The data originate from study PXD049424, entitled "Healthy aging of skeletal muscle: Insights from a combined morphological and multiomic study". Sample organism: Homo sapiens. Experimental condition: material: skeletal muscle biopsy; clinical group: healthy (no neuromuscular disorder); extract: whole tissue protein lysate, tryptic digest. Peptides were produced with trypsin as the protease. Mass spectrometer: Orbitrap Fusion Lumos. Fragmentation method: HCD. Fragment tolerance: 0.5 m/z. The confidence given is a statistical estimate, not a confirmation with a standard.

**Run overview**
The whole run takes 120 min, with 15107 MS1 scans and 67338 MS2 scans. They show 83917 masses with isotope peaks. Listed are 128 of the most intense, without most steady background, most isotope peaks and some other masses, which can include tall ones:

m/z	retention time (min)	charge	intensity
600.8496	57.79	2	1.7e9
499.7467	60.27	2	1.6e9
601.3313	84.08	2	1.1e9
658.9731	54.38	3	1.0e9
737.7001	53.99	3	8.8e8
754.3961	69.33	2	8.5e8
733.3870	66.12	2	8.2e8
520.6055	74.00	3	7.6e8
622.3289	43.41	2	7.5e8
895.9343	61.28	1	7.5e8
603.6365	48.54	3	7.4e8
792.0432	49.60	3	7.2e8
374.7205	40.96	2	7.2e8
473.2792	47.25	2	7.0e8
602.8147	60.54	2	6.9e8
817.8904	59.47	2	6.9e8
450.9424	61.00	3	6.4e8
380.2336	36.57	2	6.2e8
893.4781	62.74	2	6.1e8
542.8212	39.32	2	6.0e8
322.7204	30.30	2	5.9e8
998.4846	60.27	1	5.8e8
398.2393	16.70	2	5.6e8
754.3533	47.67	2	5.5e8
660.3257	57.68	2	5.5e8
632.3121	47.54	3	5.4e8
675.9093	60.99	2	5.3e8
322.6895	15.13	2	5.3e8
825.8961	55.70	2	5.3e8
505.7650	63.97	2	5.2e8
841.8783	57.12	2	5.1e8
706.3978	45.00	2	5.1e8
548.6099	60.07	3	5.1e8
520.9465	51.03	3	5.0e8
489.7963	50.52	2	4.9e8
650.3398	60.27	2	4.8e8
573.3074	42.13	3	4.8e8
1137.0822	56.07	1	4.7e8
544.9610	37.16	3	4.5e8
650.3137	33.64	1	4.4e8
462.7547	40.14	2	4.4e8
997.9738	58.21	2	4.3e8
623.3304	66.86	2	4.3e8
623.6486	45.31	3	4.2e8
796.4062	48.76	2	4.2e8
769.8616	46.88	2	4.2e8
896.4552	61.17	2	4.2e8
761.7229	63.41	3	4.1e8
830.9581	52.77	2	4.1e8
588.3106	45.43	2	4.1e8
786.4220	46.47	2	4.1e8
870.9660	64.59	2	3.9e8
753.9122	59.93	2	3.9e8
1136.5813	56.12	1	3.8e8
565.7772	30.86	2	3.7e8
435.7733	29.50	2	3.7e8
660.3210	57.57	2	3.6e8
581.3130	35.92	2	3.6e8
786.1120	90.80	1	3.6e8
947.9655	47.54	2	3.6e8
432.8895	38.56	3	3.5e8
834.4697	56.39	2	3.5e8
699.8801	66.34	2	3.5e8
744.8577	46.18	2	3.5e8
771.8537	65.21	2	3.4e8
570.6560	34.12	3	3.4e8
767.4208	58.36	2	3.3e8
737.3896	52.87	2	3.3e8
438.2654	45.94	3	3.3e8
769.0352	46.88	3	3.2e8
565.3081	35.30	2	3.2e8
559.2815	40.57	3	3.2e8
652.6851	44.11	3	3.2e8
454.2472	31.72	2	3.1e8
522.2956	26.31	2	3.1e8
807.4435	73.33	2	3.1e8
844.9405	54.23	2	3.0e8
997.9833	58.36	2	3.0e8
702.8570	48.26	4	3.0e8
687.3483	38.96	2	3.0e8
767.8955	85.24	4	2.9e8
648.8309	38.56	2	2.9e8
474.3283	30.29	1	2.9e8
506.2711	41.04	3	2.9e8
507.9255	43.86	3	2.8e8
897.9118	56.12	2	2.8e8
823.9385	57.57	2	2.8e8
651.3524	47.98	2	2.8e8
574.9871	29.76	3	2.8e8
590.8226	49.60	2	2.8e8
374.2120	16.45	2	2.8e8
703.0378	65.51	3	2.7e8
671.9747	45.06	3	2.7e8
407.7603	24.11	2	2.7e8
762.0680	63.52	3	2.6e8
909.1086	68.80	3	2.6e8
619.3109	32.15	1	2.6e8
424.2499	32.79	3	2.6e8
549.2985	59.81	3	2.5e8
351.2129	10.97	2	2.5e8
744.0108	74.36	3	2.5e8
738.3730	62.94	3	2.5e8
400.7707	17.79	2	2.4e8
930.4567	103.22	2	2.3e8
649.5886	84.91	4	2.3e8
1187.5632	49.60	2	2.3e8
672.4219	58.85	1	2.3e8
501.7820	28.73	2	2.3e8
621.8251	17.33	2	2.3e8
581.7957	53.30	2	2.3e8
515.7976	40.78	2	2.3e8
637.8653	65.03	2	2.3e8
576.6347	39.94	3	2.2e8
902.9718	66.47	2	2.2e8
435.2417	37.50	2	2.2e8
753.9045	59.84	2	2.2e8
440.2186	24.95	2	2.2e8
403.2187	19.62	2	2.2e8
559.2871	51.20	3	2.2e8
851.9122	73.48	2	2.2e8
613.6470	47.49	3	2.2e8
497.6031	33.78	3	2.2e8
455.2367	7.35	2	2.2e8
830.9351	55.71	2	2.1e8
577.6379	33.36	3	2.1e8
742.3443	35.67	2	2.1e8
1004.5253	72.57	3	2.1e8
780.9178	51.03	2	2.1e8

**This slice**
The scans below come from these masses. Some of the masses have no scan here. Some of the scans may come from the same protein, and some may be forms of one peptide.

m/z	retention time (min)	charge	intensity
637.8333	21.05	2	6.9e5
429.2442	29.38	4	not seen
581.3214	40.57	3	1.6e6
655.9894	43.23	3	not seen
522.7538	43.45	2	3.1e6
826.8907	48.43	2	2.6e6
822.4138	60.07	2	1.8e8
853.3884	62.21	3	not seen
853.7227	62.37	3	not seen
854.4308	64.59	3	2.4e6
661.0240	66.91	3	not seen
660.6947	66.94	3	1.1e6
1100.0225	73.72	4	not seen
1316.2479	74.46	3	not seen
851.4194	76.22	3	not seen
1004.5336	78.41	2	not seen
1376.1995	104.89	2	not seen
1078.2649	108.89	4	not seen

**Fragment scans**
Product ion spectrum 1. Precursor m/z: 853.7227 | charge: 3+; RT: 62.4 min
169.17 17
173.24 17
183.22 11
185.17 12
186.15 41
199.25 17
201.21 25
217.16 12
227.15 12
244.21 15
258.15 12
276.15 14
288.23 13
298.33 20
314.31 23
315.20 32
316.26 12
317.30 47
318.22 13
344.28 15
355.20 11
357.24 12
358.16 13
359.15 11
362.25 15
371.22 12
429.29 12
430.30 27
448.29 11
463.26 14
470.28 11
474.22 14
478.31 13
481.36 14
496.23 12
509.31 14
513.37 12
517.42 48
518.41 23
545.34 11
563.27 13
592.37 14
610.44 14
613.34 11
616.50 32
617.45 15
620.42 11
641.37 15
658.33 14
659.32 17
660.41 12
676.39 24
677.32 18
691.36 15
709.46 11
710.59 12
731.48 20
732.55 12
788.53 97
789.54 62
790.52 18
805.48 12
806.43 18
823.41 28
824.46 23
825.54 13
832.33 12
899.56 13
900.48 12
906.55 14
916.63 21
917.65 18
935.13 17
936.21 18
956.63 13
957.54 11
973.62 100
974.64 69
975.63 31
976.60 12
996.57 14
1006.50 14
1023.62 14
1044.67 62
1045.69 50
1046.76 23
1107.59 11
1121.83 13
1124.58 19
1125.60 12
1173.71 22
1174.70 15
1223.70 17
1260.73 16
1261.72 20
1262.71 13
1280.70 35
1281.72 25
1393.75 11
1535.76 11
ID: ANEPTYFTVDC(cam)SEAGQ(deam)GDVSIGIK
Probability correct: 60%
Close rivals: ANEPTYFTVDC(cam)SEAGQGDVSIGIK with an M+1 precursor (15%)
What each peak is, assuming the first:
169.17 → b2-NH3
186.15 → b2
315.20 → b3
317.30 → y3
430.30 → y4
496.23 → b5-NH3
513.37 → b5
517.42 → y5
616.50 → y6
617.45 → y6 iso1
658.33 → b6-H2O
659.32 → b6-NH3
676.39 → b6
731.48 → y7
732.55 → y7 iso1
788.53 → y8
789.54 → y8 iso1
806.43 → b7-NH3
823.41 → b7
899.56 → y9-H2O
956.63 → y10-H2O
1006.50 → b9-NH3
1023.62 → b9
1261.72 → y13
1262.71 → y13 iso1

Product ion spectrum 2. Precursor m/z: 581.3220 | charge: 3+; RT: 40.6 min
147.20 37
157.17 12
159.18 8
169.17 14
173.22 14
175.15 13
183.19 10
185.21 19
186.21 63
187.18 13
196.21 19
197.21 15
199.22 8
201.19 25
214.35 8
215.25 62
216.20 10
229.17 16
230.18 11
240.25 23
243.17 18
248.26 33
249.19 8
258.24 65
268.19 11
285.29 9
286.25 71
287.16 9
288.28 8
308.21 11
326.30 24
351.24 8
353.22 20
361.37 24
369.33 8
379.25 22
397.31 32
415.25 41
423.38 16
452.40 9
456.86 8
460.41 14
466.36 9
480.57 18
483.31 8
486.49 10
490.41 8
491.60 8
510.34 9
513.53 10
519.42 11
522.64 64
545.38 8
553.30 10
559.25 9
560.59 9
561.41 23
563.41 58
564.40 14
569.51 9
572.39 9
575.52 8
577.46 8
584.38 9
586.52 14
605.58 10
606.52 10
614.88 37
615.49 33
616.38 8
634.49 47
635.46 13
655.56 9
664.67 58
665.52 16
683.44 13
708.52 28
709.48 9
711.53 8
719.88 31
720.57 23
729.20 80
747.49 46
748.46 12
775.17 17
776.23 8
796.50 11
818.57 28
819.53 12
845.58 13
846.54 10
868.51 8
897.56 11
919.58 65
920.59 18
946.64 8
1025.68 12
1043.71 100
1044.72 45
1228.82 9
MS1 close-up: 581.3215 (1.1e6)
ID: (fo)-TGVEVGKPTHFTVLTK
Probability correct: 85%
What each peak is:
147.20 → y1
159.18 → a2
169.17 → b2-H2O
248.26 → y2
258.24 → a3
268.19 → b3-H2O
286.25 → b3
361.37 → y3
415.25 → b4
423.38 → y7 2+
460.41 → y4
522.64 → y9 2+
561.41 → y5
575.52 → p-H2O 3+
586.52 → y10 2+
614.88 → y11 2+
664.67 → y12 2+
708.52 → y6
709.48 → y6 iso1
729.20 → y13 2+
796.50 → b8
845.58 → y7
897.56 → b9
946.64 → y8
1043.71 → y9
1044.72 → y9 iso1
1228.82 → y11

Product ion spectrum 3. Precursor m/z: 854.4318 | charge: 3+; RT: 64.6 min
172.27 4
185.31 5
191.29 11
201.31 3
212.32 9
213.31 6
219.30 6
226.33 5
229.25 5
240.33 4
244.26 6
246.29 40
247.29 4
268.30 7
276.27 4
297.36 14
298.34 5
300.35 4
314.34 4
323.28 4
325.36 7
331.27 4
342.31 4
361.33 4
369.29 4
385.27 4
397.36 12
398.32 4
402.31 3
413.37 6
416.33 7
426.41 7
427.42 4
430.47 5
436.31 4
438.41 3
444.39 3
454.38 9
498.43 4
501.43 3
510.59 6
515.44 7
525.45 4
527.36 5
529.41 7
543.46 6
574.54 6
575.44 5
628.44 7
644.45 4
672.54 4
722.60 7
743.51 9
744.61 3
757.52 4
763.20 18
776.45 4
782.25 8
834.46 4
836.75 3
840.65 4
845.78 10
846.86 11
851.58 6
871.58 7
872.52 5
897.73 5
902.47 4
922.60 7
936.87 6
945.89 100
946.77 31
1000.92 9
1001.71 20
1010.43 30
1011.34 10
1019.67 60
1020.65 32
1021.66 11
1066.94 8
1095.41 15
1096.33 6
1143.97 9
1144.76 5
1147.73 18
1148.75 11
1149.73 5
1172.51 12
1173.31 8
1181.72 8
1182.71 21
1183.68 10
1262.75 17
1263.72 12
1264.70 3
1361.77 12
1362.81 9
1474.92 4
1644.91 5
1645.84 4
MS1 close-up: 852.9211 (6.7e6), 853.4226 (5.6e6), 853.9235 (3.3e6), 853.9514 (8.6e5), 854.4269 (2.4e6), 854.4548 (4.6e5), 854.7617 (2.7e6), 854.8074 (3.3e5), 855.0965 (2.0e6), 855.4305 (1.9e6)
ID: AFGPGLEPTGC(cam)IVDKPAEFTIDAR
Probability correct: 99%
What each peak is:
191.29 → a2
219.30 → b2
229.25 → y2-NH3
246.29 → y2
276.27 → b3
361.33 → y3
402.31 → a5
426.41 → y7 2+
515.44 → a6
525.45 → b6-H2O
543.46 → b6
574.54 → y10 2+
644.45 → a7
722.60 → y6
763.20 → b15-H2O 2+ or y21 3+
834.46 → y7-NH3
851.58 → y7
922.60 → y8
945.89 → y17 2+
1010.43 → y18 2+
1019.67 → y9
1020.65 → y9 iso1
1095.41 → y20 2+
1143.97 → y21 2+
1147.73 → y10
1148.75 → y10 iso1
1172.51 → y22 2+
1182.71 → b12-H2O
1183.68 → b12-H2O iso1
1262.75 → y11
1263.72 → y11 iso1
1361.77 → y12
1362.81 → y12 iso1
1474.92 → y13

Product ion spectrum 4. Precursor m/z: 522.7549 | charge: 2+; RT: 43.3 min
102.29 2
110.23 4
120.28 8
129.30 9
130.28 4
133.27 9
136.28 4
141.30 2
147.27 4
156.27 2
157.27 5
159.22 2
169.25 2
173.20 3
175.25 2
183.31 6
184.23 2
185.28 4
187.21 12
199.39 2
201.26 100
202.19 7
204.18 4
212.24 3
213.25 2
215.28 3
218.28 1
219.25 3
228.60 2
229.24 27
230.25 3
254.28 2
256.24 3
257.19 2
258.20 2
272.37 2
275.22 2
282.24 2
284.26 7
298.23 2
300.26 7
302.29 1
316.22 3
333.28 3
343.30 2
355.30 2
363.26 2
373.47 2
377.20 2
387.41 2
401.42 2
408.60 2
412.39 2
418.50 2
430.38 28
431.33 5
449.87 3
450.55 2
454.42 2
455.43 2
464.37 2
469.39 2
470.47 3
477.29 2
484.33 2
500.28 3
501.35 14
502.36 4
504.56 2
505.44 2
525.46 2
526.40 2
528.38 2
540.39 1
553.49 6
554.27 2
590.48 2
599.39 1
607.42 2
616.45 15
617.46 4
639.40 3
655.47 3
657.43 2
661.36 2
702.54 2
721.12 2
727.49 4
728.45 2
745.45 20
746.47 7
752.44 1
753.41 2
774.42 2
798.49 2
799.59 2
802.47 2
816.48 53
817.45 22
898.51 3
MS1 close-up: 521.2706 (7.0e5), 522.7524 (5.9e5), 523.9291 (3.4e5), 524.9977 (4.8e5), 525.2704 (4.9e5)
ID: DLAEDAPWK
Probability correct: 99%
What each peak is:
129.30 → y1-H2O
147.27 → y1
159.22 → imm W
201.26 → a2
229.24 → b2
300.26 → b3
316.22 → y2-NH3
333.28 → y2
430.38 → y3
431.33 → y3 iso1
484.33 → y4-NH3
501.35 → y4
502.36 → y4 iso1
616.45 → y5
617.46 → y5 iso1
727.49 → y6-H2O
745.45 → y6
746.47 → y6 iso1
798.49 → y7-H2O
816.48 → y7
817.45 → y7 iso1
898.51 → b8

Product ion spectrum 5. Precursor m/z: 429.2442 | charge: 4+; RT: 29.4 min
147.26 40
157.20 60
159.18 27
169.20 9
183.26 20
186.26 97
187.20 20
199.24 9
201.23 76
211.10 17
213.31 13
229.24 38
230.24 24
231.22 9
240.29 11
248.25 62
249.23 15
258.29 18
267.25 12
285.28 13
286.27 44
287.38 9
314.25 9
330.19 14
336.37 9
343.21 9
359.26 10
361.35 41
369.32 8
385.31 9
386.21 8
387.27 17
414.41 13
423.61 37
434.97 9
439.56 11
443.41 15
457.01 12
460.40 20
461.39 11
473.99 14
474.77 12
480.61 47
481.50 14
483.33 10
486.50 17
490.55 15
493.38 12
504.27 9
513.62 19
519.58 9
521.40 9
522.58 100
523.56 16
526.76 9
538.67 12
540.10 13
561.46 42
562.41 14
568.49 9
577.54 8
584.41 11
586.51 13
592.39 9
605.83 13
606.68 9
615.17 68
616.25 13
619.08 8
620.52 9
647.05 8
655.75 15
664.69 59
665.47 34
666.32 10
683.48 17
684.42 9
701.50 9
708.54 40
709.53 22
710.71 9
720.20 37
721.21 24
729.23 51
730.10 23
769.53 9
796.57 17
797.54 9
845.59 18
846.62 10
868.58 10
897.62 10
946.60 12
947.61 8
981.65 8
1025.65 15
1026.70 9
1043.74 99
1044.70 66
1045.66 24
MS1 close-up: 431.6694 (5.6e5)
Against scan 2, this peptide measures about 28.00 Da lighter. Recurring here: that scan's y7 2+, y8, y9, y9 2+, y10 2+, y11 2+, y12 2+ and y13 2+. Moved by the same mass: scan 2's b3 to 258.29, b4 to 387.27.
ID: TGVEVGKPTHFTVLTK
Probability correct: 99%
What each peak is:
147.26 → y1
159.18 → b2
248.25 → y2
258.29 → b3
336.37 → b7 2+ or b10 3+
361.35 → y3
369.32 → b4-H2O
387.27 → b4
423.61 → y7 2+
443.41 → y4-NH3 or y12 3+
460.40 → y4
473.99 → y8 2+
522.58 → y9 2+
561.46 → y5
562.41 → y5 iso1
577.54 → b11 2+ or y10-H2O 2+
586.51 → y10 2+
615.17 → y11 2+
664.69 → y12 2+
708.54 → y6
709.53 → y6 iso1
729.23 → y13 2+
845.59 → y7
846.62 → y7 iso1
946.60 → y8
947.61 → y8 iso1
1043.74 → y9
1044.70 → y9 iso1

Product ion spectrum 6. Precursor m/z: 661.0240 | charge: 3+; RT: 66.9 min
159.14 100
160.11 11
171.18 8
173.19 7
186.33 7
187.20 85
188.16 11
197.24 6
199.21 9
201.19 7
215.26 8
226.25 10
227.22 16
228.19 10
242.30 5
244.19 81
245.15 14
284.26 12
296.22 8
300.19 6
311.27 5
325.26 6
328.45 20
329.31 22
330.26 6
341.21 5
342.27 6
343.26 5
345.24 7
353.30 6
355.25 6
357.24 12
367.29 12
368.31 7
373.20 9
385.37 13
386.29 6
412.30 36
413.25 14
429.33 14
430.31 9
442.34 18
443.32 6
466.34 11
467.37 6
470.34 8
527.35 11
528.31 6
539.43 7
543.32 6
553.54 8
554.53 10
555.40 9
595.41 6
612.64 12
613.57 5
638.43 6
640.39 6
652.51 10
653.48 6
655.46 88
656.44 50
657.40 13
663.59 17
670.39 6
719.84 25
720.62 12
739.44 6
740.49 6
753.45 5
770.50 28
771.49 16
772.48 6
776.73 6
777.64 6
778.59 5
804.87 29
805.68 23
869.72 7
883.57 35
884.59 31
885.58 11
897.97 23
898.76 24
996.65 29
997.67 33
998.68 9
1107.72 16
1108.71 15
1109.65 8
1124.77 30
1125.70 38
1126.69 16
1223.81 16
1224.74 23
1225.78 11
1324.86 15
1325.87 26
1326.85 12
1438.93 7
ID: DAGEGLLTVQ(deam)ILDPEGKPK
Probability correct: 90%
What each peak is:
159.14 → a2
187.20 → b2
215.26 → y4 2+
226.25 → y2-H2O or b3-H2O
227.22 → y2-NH3
244.19 → b3 or y2
328.45 → y6 2+
345.24 → a4
373.20 → b4
412.30 → y4-NH3 or b5-H2O
429.33 → y4
442.34 → y8 2+
543.32 → b6
554.53 → y10-H2O 2+
655.46 → y6
663.59 → y12 2+
739.44 → b8-H2O
753.45 → y7-NH3
770.50 → y7
771.49 → y7 iso1
776.73 → y14 2+
883.57 → y8
897.97 → y17 2+
996.65 → y9
1107.72 → y10-H2O
1125.70 → y10
1126.69 → y10 iso1
1224.74 → y11
1225.78 → y11 iso1
1325.87 → y12
1438.93 → y13

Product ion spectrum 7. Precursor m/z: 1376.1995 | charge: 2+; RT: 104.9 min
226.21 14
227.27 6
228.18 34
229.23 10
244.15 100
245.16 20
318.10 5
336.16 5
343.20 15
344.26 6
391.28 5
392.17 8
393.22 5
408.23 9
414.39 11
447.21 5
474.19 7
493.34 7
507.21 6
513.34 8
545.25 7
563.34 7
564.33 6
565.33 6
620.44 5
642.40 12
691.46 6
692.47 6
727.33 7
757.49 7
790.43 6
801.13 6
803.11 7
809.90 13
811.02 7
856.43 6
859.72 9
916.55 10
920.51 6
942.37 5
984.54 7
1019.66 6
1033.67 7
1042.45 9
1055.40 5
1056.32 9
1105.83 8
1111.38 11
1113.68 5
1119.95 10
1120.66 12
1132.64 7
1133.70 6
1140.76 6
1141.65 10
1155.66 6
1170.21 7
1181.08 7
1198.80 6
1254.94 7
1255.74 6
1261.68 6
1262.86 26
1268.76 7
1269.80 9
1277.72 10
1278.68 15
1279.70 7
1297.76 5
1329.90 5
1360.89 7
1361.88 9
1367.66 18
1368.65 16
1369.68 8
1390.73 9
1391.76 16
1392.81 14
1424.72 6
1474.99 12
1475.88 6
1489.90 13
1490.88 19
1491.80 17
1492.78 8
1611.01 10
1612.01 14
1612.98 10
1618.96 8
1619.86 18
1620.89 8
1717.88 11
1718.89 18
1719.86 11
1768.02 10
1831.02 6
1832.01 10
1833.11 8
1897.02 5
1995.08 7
ID: no peptide assigned

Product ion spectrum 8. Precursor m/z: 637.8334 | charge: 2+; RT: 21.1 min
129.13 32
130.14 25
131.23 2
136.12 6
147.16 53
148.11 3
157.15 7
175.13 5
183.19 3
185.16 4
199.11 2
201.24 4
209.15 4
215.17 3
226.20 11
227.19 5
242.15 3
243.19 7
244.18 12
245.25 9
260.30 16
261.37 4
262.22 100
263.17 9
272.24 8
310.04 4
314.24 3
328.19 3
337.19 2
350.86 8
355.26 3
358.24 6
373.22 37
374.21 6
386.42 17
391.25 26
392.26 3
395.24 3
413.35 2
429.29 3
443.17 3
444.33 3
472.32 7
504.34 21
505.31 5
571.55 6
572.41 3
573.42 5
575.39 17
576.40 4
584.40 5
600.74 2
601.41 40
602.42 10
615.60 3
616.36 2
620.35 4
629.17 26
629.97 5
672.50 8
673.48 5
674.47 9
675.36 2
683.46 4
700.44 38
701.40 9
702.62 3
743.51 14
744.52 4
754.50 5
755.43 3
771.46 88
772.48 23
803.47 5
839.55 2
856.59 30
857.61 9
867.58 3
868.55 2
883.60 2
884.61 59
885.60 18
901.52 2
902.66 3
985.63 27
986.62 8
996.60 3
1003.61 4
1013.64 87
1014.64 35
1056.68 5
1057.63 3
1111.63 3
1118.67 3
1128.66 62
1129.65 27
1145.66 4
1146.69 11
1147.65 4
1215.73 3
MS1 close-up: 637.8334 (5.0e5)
ID: RDTVEVALEDK
Probability correct: 99%
What each peak is:
129.13 → a1 or y1-H2O
147.16 → y1
244.18 → a2 or y2-H2O
262.22 → y2
272.24 → b2
350.86 → b6 2+
355.26 → b3-H2O
373.22 → b3
386.42 → b7 2+
391.25 → y3
392.26 → y3 iso1
444.33 → a4
472.32 → b4
504.34 → y4
505.31 → y4 iso1
573.42 → a5
575.39 → y5
576.40 → y5 iso1
584.40 → b5-NH3
601.41 → b5
602.42 → b5 iso1
629.17 → p-H2O 2+
674.47 → y6
675.36 → y6 iso1
683.46 → b6-NH3
700.44 → b6
701.40 → b6 iso1
743.51 → a7
754.50 → b7-NH3
755.43 → b7-NH3 iso1
771.46 → b7
772.48 → b7 iso1
803.47 → y7
856.59 → a8
867.58 → b8-NH3
868.55 → b8-NH3 iso1
884.61 → b8
885.60 → b8 iso1
985.63 → y9-H2O or a9
996.60 → b9-NH3
1003.61 → y9
1013.64 → b9
1014.64 → b9 iso1
1111.63 → b10-NH3
1118.67 → y10
1128.66 → b10
1129.65 → b10 iso1

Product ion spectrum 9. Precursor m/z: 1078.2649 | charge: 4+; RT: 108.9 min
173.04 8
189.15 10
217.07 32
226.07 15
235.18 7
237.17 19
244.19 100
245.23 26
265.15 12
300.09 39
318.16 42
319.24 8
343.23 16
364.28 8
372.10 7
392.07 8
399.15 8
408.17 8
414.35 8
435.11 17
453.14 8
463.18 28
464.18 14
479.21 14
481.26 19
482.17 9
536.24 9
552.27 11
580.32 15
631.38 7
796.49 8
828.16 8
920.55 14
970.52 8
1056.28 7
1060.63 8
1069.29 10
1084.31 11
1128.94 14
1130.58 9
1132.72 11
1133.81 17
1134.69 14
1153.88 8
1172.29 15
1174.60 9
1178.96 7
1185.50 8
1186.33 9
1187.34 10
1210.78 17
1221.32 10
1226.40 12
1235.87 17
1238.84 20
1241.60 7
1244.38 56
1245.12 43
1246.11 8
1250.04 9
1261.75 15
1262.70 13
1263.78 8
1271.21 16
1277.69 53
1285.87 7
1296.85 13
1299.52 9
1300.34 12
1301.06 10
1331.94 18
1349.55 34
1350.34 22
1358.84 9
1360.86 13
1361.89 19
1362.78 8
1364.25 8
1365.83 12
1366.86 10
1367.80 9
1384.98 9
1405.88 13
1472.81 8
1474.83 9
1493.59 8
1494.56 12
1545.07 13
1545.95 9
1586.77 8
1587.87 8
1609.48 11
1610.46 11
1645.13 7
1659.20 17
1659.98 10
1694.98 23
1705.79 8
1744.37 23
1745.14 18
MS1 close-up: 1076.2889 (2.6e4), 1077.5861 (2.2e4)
ID: TDTYVTDN(deam)GDGTYRVQYTAYEEGVHLVEVLYDEVAVPK
Probability correct: 40%
Close rivals: TDTYVTDNGDGTYRVQYTAYEEGVHLVEVLYDEVAVPK with an M+1 precursor (30%); TDTYVTDNGDGTYRVQ(deam)YTAYEEGVHLVEVLYDEVAVPK (5%)
What each peak is, assuming the first:
189.15 → a2
217.07 → b2
244.19 → y2
300.09 → b3-H2O
318.16 → b3
343.23 → y3
414.35 → y4
463.18 → b4-H2O
481.26 → b4
552.27 → a5
580.32 → b5
631.38 → y11 2+
796.49 → b7
920.55 → y8
1130.58 → y20 2+
1132.72 → y10
1185.50 → b31 3+
1210.78 → y32 3+
1241.60 → b12
1244.38 → y33 3+
1261.75 → y11
1262.70 → y11 iso1
1277.69 → y34 3+
1301.06 → b23 2+
1331.94 → y35 3+
1360.86 → y12

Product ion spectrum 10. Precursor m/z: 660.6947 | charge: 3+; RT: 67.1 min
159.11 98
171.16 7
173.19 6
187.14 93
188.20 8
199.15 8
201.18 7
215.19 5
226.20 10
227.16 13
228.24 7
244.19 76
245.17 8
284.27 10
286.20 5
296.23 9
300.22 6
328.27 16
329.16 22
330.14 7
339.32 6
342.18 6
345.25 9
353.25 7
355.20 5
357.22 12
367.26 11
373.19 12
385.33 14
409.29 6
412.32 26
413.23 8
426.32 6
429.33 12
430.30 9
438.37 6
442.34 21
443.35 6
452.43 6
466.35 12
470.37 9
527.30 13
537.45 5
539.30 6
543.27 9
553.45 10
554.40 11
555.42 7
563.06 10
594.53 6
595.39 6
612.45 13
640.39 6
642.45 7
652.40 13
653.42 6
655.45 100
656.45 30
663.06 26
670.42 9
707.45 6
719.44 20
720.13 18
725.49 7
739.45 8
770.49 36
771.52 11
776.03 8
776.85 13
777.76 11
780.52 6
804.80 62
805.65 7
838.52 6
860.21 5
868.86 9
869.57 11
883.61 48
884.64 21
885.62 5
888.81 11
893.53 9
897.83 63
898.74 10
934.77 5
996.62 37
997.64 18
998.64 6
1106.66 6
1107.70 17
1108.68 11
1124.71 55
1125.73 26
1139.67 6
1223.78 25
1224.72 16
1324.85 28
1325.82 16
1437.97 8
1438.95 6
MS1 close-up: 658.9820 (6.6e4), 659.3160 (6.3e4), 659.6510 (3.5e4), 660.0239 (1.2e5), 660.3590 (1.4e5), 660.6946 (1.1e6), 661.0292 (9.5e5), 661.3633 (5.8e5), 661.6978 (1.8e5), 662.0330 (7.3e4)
Against scan 6, the neutral mass is about 0.99 Da lighter. Shared peaks include that scan's y4, y4 2+, y6, y6 2+, y7, y8, y9 and y17 2+.
ID: DAGEGLLTVQILDPEGKPK
Probability correct: 99%
What each peak is:
159.11 → a2
187.14 → b2
215.19 → y4 2+
226.20 → b3-H2O or y2-H2O
227.16 → y2-NH3 or b3-NH3
244.19 → y2 or b3
328.27 → y6 2+
345.25 → a4
355.20 → b4-H2O
373.19 → b4
412.32 → y4-NH3 or b5-H2O
429.33 → y4
442.34 → y8 2+ or y12 3+
543.27 → b6
563.06 → y10 2+
612.45 → y11 2+
655.45 → y6
663.06 → y12 2+
719.44 → y13 2+
739.45 → b8-H2O
770.49 → y7
771.52 → y7 iso1
776.03 → y14 2+
804.80 → y15 2+ or b16 2+
838.52 → b9-H2O
868.86 → b17 2+ or y16 2+
883.61 → y8
884.64 → y8 iso1
888.81 → y17-H2O 2+
897.83 → y17 2+
996.62 → y9
997.64 → y9 iso1
1106.66 → y10-H2O
1107.70 → y10-NH3
1108.68 → y10-NH3 iso1
1124.71 → y10
1125.73 → y10 iso1
1223.78 → y11
1224.72 → y11 iso1
1324.85 → y12
1437.97 → y13
1438.95 → y13 iso1

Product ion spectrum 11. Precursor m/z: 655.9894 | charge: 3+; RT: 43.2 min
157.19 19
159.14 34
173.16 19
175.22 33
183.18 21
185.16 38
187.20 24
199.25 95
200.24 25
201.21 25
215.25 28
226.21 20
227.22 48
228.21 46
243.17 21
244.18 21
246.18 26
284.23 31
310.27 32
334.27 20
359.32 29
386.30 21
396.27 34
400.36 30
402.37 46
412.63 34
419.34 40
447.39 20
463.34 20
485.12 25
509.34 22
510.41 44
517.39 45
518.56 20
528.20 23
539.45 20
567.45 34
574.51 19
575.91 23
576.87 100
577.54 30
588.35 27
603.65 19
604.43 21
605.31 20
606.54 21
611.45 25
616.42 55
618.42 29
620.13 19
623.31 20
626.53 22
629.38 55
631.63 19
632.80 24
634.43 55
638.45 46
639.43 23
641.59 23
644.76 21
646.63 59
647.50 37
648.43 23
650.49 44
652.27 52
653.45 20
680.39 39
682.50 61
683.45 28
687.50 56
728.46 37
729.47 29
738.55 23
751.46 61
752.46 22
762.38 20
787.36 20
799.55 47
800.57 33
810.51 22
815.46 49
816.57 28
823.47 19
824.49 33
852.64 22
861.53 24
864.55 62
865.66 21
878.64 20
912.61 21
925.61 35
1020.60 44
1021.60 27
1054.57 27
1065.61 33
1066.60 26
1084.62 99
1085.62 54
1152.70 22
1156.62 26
ID: (fo)-RDTVEVALEDKGDSTFR
Probability correct: 50%
Close rivals: RDT(fo)VEVALEDKGDSTFR (10%)
What each peak is, assuming the first:
157.19 → a1 or y1-H2O
175.22 → y1
185.16 → b1
201.21 → b3 2+
400.36 → b7 2+
463.34 → y8 2+
510.41 → y4
528.20 → y9 2+
620.13 → y11 2+
629.38 → b5
682.50 → y6
683.45 → y6 iso1
728.46 → b6
799.55 → b7
810.51 → y7
912.61 → b8
925.61 → y8
1054.57 → y9
1156.62 → b10

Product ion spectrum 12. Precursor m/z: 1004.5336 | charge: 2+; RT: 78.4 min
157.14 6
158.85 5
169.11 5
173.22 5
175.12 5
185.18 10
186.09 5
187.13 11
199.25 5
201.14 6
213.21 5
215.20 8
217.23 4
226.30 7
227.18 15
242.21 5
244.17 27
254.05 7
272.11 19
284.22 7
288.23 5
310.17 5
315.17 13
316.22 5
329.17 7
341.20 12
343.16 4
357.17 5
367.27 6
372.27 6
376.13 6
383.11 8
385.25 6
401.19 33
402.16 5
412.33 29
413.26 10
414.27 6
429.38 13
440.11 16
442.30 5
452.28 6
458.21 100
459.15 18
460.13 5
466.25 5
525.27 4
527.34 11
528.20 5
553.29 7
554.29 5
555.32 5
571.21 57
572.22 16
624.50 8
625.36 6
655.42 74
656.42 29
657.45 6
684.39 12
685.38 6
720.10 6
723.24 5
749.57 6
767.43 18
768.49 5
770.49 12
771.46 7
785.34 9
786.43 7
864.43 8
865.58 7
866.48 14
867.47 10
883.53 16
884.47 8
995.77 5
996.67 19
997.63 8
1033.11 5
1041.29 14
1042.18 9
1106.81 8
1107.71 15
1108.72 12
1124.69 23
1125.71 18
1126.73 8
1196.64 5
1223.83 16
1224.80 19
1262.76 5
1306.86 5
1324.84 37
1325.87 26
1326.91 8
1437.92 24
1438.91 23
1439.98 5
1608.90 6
Compared with scan 10, the neutral mass is about 27.99 Da heavier. Shared peaks include that scan's y6, y7, y8, y9, y10, y11, y12 and y13. Moved by the same mass: scan 10's b2 to 215.20, b4 to 401.19, b6 to 571.21.
ID: (fo)-DAGEGLLTVQILDPEGKPK
Probability correct: 55%
What each peak is:
187.13 → a2
215.20 → b2
226.30 → y2-H2O
227.18 → y2-NH3
244.17 → y2 or a3
254.05 → b3-H2O
272.11 → b3
372.27 → y3
383.11 → b4-H2O
401.19 → b4
402.16 → b4 iso1
412.33 → y4-NH3
413.26 → y4-NH3 iso1
429.38 → y4
440.11 → b5-H2O
458.21 → b5
459.15 → b5 iso1
553.29 → b6-H2O
571.21 → b6
572.22 → b6 iso1
655.42 → y6
684.39 → b7
685.38 → b7 iso1
767.43 → b8-H2O
768.49 → b8-H2O iso1
770.49 → y7
771.46 → y7 iso1
785.34 → b8
866.48 → b9-H2O or y8-NH3
883.53 → y8
996.67 → y9
997.63 → y9 iso1
1107.71 → y10-NH3 or b11-H2O
1124.69 → y10
1223.83 → y11
1306.86 → y12-H2O
1324.84 → y12
1325.87 → y12 iso1
1437.92 → y13
1438.91 → y13 iso1
1608.90 → a16

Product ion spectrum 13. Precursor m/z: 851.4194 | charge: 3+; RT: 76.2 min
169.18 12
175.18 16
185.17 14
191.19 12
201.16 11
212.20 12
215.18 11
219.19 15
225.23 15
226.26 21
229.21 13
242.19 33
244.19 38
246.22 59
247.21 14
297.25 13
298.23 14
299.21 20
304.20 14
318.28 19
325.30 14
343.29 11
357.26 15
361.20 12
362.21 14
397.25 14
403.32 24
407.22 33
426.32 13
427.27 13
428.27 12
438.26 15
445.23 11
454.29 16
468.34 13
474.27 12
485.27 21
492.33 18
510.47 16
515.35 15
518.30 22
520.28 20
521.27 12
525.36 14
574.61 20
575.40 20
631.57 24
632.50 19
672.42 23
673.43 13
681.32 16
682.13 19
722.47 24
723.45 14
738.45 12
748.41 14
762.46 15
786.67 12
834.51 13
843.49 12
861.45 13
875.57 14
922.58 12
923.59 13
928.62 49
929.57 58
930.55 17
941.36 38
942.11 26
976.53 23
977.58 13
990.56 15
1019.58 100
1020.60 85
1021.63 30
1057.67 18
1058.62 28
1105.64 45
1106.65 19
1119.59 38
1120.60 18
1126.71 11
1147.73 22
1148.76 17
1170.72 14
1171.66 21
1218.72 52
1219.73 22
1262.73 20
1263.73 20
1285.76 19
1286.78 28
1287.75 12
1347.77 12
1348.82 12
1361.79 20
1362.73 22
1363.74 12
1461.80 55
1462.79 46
Compared with scan 3, the neutral mass is about 9.04 Da lighter. Shared peaks include that scan's y6, y7 2+, y8, y9, y10, y10 2+, y11 and y12. Shifted by that mass, divided by the ion's charge: scan 3's y17 2+ to 941.36.
ID: AFGPGLEPTGC(triox)IVDKPAEFTIDAR
Probability correct: 80%
What each peak is:
175.18 → y1
191.19 → a2
201.16 → b2-H2O
219.19 → b2
229.21 → y2-NH3
246.22 → y2
343.29 → y3-H2O
361.20 → y3
426.32 → y7 2+
474.27 → y4
510.47 → y9 2+
515.35 → a6
525.36 → b6-H2O
574.61 → y10 2+
575.40 → y5
672.42 → b7
673.43 → b7 iso1
722.47 → y6
723.45 → y6 iso1
834.51 → y7-NH3
922.58 → y8
941.36 → y17 2+
1019.58 → y9
1147.73 → y10
1148.76 → y10 iso1
1262.73 → y11
1263.73 → y11 iso1
1361.79 → y12

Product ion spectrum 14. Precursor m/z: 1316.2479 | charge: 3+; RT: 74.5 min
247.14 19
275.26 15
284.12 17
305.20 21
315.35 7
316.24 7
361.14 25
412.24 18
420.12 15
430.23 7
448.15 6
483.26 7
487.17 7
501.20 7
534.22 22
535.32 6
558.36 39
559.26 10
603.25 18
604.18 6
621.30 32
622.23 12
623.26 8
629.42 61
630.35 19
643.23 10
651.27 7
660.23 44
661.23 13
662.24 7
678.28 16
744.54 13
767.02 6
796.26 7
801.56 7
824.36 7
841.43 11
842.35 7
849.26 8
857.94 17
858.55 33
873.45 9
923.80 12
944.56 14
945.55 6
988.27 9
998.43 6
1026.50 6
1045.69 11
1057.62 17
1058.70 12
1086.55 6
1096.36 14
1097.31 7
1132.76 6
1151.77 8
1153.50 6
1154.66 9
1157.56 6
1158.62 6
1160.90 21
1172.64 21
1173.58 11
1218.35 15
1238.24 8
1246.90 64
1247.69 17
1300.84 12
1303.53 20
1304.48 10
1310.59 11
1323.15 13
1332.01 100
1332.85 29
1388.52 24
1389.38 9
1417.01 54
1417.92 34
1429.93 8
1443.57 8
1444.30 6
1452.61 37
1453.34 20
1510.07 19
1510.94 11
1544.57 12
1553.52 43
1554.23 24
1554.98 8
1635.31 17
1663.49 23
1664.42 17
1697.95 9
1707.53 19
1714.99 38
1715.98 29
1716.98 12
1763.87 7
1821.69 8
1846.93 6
ID: (fo)-MM(ox)NNSGYSDAGLGLGDETDEMPSTEKDLAEDAPWKK
Probability correct: 40%
Close rivals: (fo)-M(ox)MNNSGYSDAGLGLGDETDEMPSTEKDLAEDAPWKK (5%)
What each peak is, assuming the first:
275.26 → y2
315.35 → y5 2+
558.36 → y4
559.26 → y4 iso1
629.42 → y5
630.35 → y5 iso1
643.23 → b12 2+
651.27 → a6
744.54 → y6
824.36 → b7-H2O
842.35 → b7
857.94 → y15 2+
873.45 → y7
944.56 → y8
945.55 → y8 iso1
988.27 → y17 2+
1026.50 → b9-H2O
1045.69 → y18 2+
1057.62 → y9
1058.70 → y9 iso1
1096.36 → y19 2+
1151.77 → y20-H2O 2+
1154.66 → y10-H2O
1160.90 → y20 2+
1172.64 → y10
1173.58 → y10 iso1
1218.35 → y21 2+
1246.90 → y22 2+
1300.84 → y11
1303.53 → y23 2+
1310.59 → p-H2O 3+
1332.01 → y24 2+
1388.52 → y25 2+ or b26 2+
1417.01 → y26 2+
1429.93 → y12
1452.61 → y27 2+
1510.07 → y28 2+
1553.52 → y29 2+
1663.49 → y31 2+
1697.95 → y32-H2O 2+ or y15-NH3
1714.99 → y15
1715.98 → y15 iso1
1763.87 → y33 2+

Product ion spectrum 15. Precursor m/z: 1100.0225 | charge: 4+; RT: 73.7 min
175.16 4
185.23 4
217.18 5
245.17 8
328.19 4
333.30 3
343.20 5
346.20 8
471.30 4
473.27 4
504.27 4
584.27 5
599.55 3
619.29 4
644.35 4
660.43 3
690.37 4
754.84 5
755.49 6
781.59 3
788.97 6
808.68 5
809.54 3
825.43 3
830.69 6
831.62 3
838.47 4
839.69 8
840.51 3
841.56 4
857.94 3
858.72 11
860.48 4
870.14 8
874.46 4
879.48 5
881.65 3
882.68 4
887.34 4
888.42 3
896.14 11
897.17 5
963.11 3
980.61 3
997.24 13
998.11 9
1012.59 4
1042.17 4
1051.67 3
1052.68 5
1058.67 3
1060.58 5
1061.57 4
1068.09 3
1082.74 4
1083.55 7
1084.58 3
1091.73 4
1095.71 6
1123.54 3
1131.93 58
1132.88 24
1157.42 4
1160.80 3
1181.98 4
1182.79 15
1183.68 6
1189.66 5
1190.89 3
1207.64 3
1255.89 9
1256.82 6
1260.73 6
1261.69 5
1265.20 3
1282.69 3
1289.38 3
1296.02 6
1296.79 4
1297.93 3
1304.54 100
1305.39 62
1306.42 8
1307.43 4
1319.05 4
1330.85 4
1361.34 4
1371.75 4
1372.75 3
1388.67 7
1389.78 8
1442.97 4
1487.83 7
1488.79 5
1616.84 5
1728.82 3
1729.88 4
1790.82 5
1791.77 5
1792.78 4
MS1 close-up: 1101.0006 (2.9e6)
ID: M(ox)SCKDNKDGSCTVEYIPFTPGDYDVNITFGGRPIPGSPFR
Probability correct: 90%
What each peak is:
175.16 → y1
660.43 → y6
896.14 → b16 2+
997.24 → y18 2+
1083.55 → y10
1084.58 → y10 iso1
1131.93 → y21 2+
1255.89 → y23 2+
1304.54 → y24 2+
1388.67 → y13
1790.82 → b16
1791.77 → b16 iso1

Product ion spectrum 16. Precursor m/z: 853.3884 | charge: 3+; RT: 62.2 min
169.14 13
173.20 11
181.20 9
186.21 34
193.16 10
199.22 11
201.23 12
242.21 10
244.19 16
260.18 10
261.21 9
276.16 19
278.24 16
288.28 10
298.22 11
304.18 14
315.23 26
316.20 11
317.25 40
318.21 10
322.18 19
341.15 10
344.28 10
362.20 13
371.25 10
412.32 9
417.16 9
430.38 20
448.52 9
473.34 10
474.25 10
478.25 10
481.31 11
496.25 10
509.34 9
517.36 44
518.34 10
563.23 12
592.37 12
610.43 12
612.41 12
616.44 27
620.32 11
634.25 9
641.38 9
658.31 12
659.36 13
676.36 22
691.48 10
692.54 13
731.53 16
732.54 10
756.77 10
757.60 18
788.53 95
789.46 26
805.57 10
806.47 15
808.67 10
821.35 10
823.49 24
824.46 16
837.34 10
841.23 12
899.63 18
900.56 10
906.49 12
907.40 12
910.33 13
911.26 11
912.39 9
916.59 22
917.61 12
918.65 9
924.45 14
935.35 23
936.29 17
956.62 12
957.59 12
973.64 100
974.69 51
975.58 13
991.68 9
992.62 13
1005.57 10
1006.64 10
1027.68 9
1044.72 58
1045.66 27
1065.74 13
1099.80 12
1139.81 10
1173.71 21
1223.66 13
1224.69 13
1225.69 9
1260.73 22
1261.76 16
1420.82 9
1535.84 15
ID: ANEPTYFTVDC(cam)SEAGQGDVSIGIK
Probability correct: 90%
What each peak is:
169.14 → b2-NH3
186.21 → b2
260.18 → y2
298.22 → b3-NH3
315.23 → b3
317.25 → y3
412.32 → b4
430.38 → y4
496.25 → b5-NH3
517.36 → y5
518.34 → y5 iso1
616.44 → y6
659.36 → b6-NH3
676.36 → b6
731.53 → y7
788.53 → y8
789.46 → y8 iso1
806.47 → b7-NH3
823.49 → b7
824.46 → b7 iso1
906.49 → b8-H2O
916.59 → y9
917.61 → y9 iso1
924.45 → b8
956.62 → y10-NH3
973.64 → y10
974.69 → y10 iso1
1005.57 → b9-H2O
1044.72 → y11
1045.66 → y11 iso1
1173.71 → y12
1260.73 → y13
1261.76 → y13 iso1
1420.82 → y14
1535.84 → y15

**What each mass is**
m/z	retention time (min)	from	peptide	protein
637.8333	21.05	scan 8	RDTVEVALEDK	FLNC
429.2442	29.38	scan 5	TGVEVGKPTHFTVLTK	FLNC
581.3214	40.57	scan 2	(fo)-TGVEVGKPTHFTVLTK	FLNC
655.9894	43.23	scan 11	(fo)-RDTVEVALEDKGDSTFR (only a guess)	FLNC, if the peptide is right
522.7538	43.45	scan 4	DLAEDAPWK	FLNC (or a close relative)
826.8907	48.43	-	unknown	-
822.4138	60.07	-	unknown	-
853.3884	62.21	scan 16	ANEPTYFTVDC(cam)SEAGQGDVSIGIK	FLNC
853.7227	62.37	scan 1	ANEPTYFTVDC(cam)SEAGQ(deam)GDVSIGIK (uncertain)	FLNC, if the peptide is right
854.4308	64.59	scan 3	AFGPGLEPTGC(cam)IVDKPAEFTIDAR	FLNC
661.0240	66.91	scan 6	DAGEGLLTVQ(deam)ILDPEGKPK	FLNC
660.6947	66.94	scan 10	DAGEGLLTVQILDPEGKPK	FLNC
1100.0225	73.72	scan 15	M(ox)SCKDNKDGSCTVEYIPFTPGDYDVNITFGGRPIPGSPFR	FLNC
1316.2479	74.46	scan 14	(fo)-MM(ox)NNSGYSDAGLGLGDETDEMPSTEKDLAEDAPWKK (only a guess)	FLNC, if the peptide is right
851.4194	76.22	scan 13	AFGPGLEPTGC(triox)IVDKPAEFTIDAR (uncertain)	FLNC, if the peptide is right
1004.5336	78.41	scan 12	(fo)-DAGEGLLTVQILDPEGKPK (uncertain)	FLNC, if the peptide is right
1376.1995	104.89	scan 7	unknown	-
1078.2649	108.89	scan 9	TDTYVTDN(deam)GDGTYRVQYTAYEEGVHLVEVLYDEVAVPK (only a guess)	FLNC, if the peptide is right

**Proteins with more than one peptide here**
- Scans 2, 3, 4, 5, 6, 8, 10, 15 and 16: 7 peptides of Filamin-C (FLNC, Q14315). These scans cover residues 27-35, 421-431, 672-695, 781-804, 880-895, 1395-1434 and 1568-1586 of its 2725 residues. 1 of the peptides could also come from a close relative. Scans 1, 9, 11, 12, 13 and 14 may belong here too.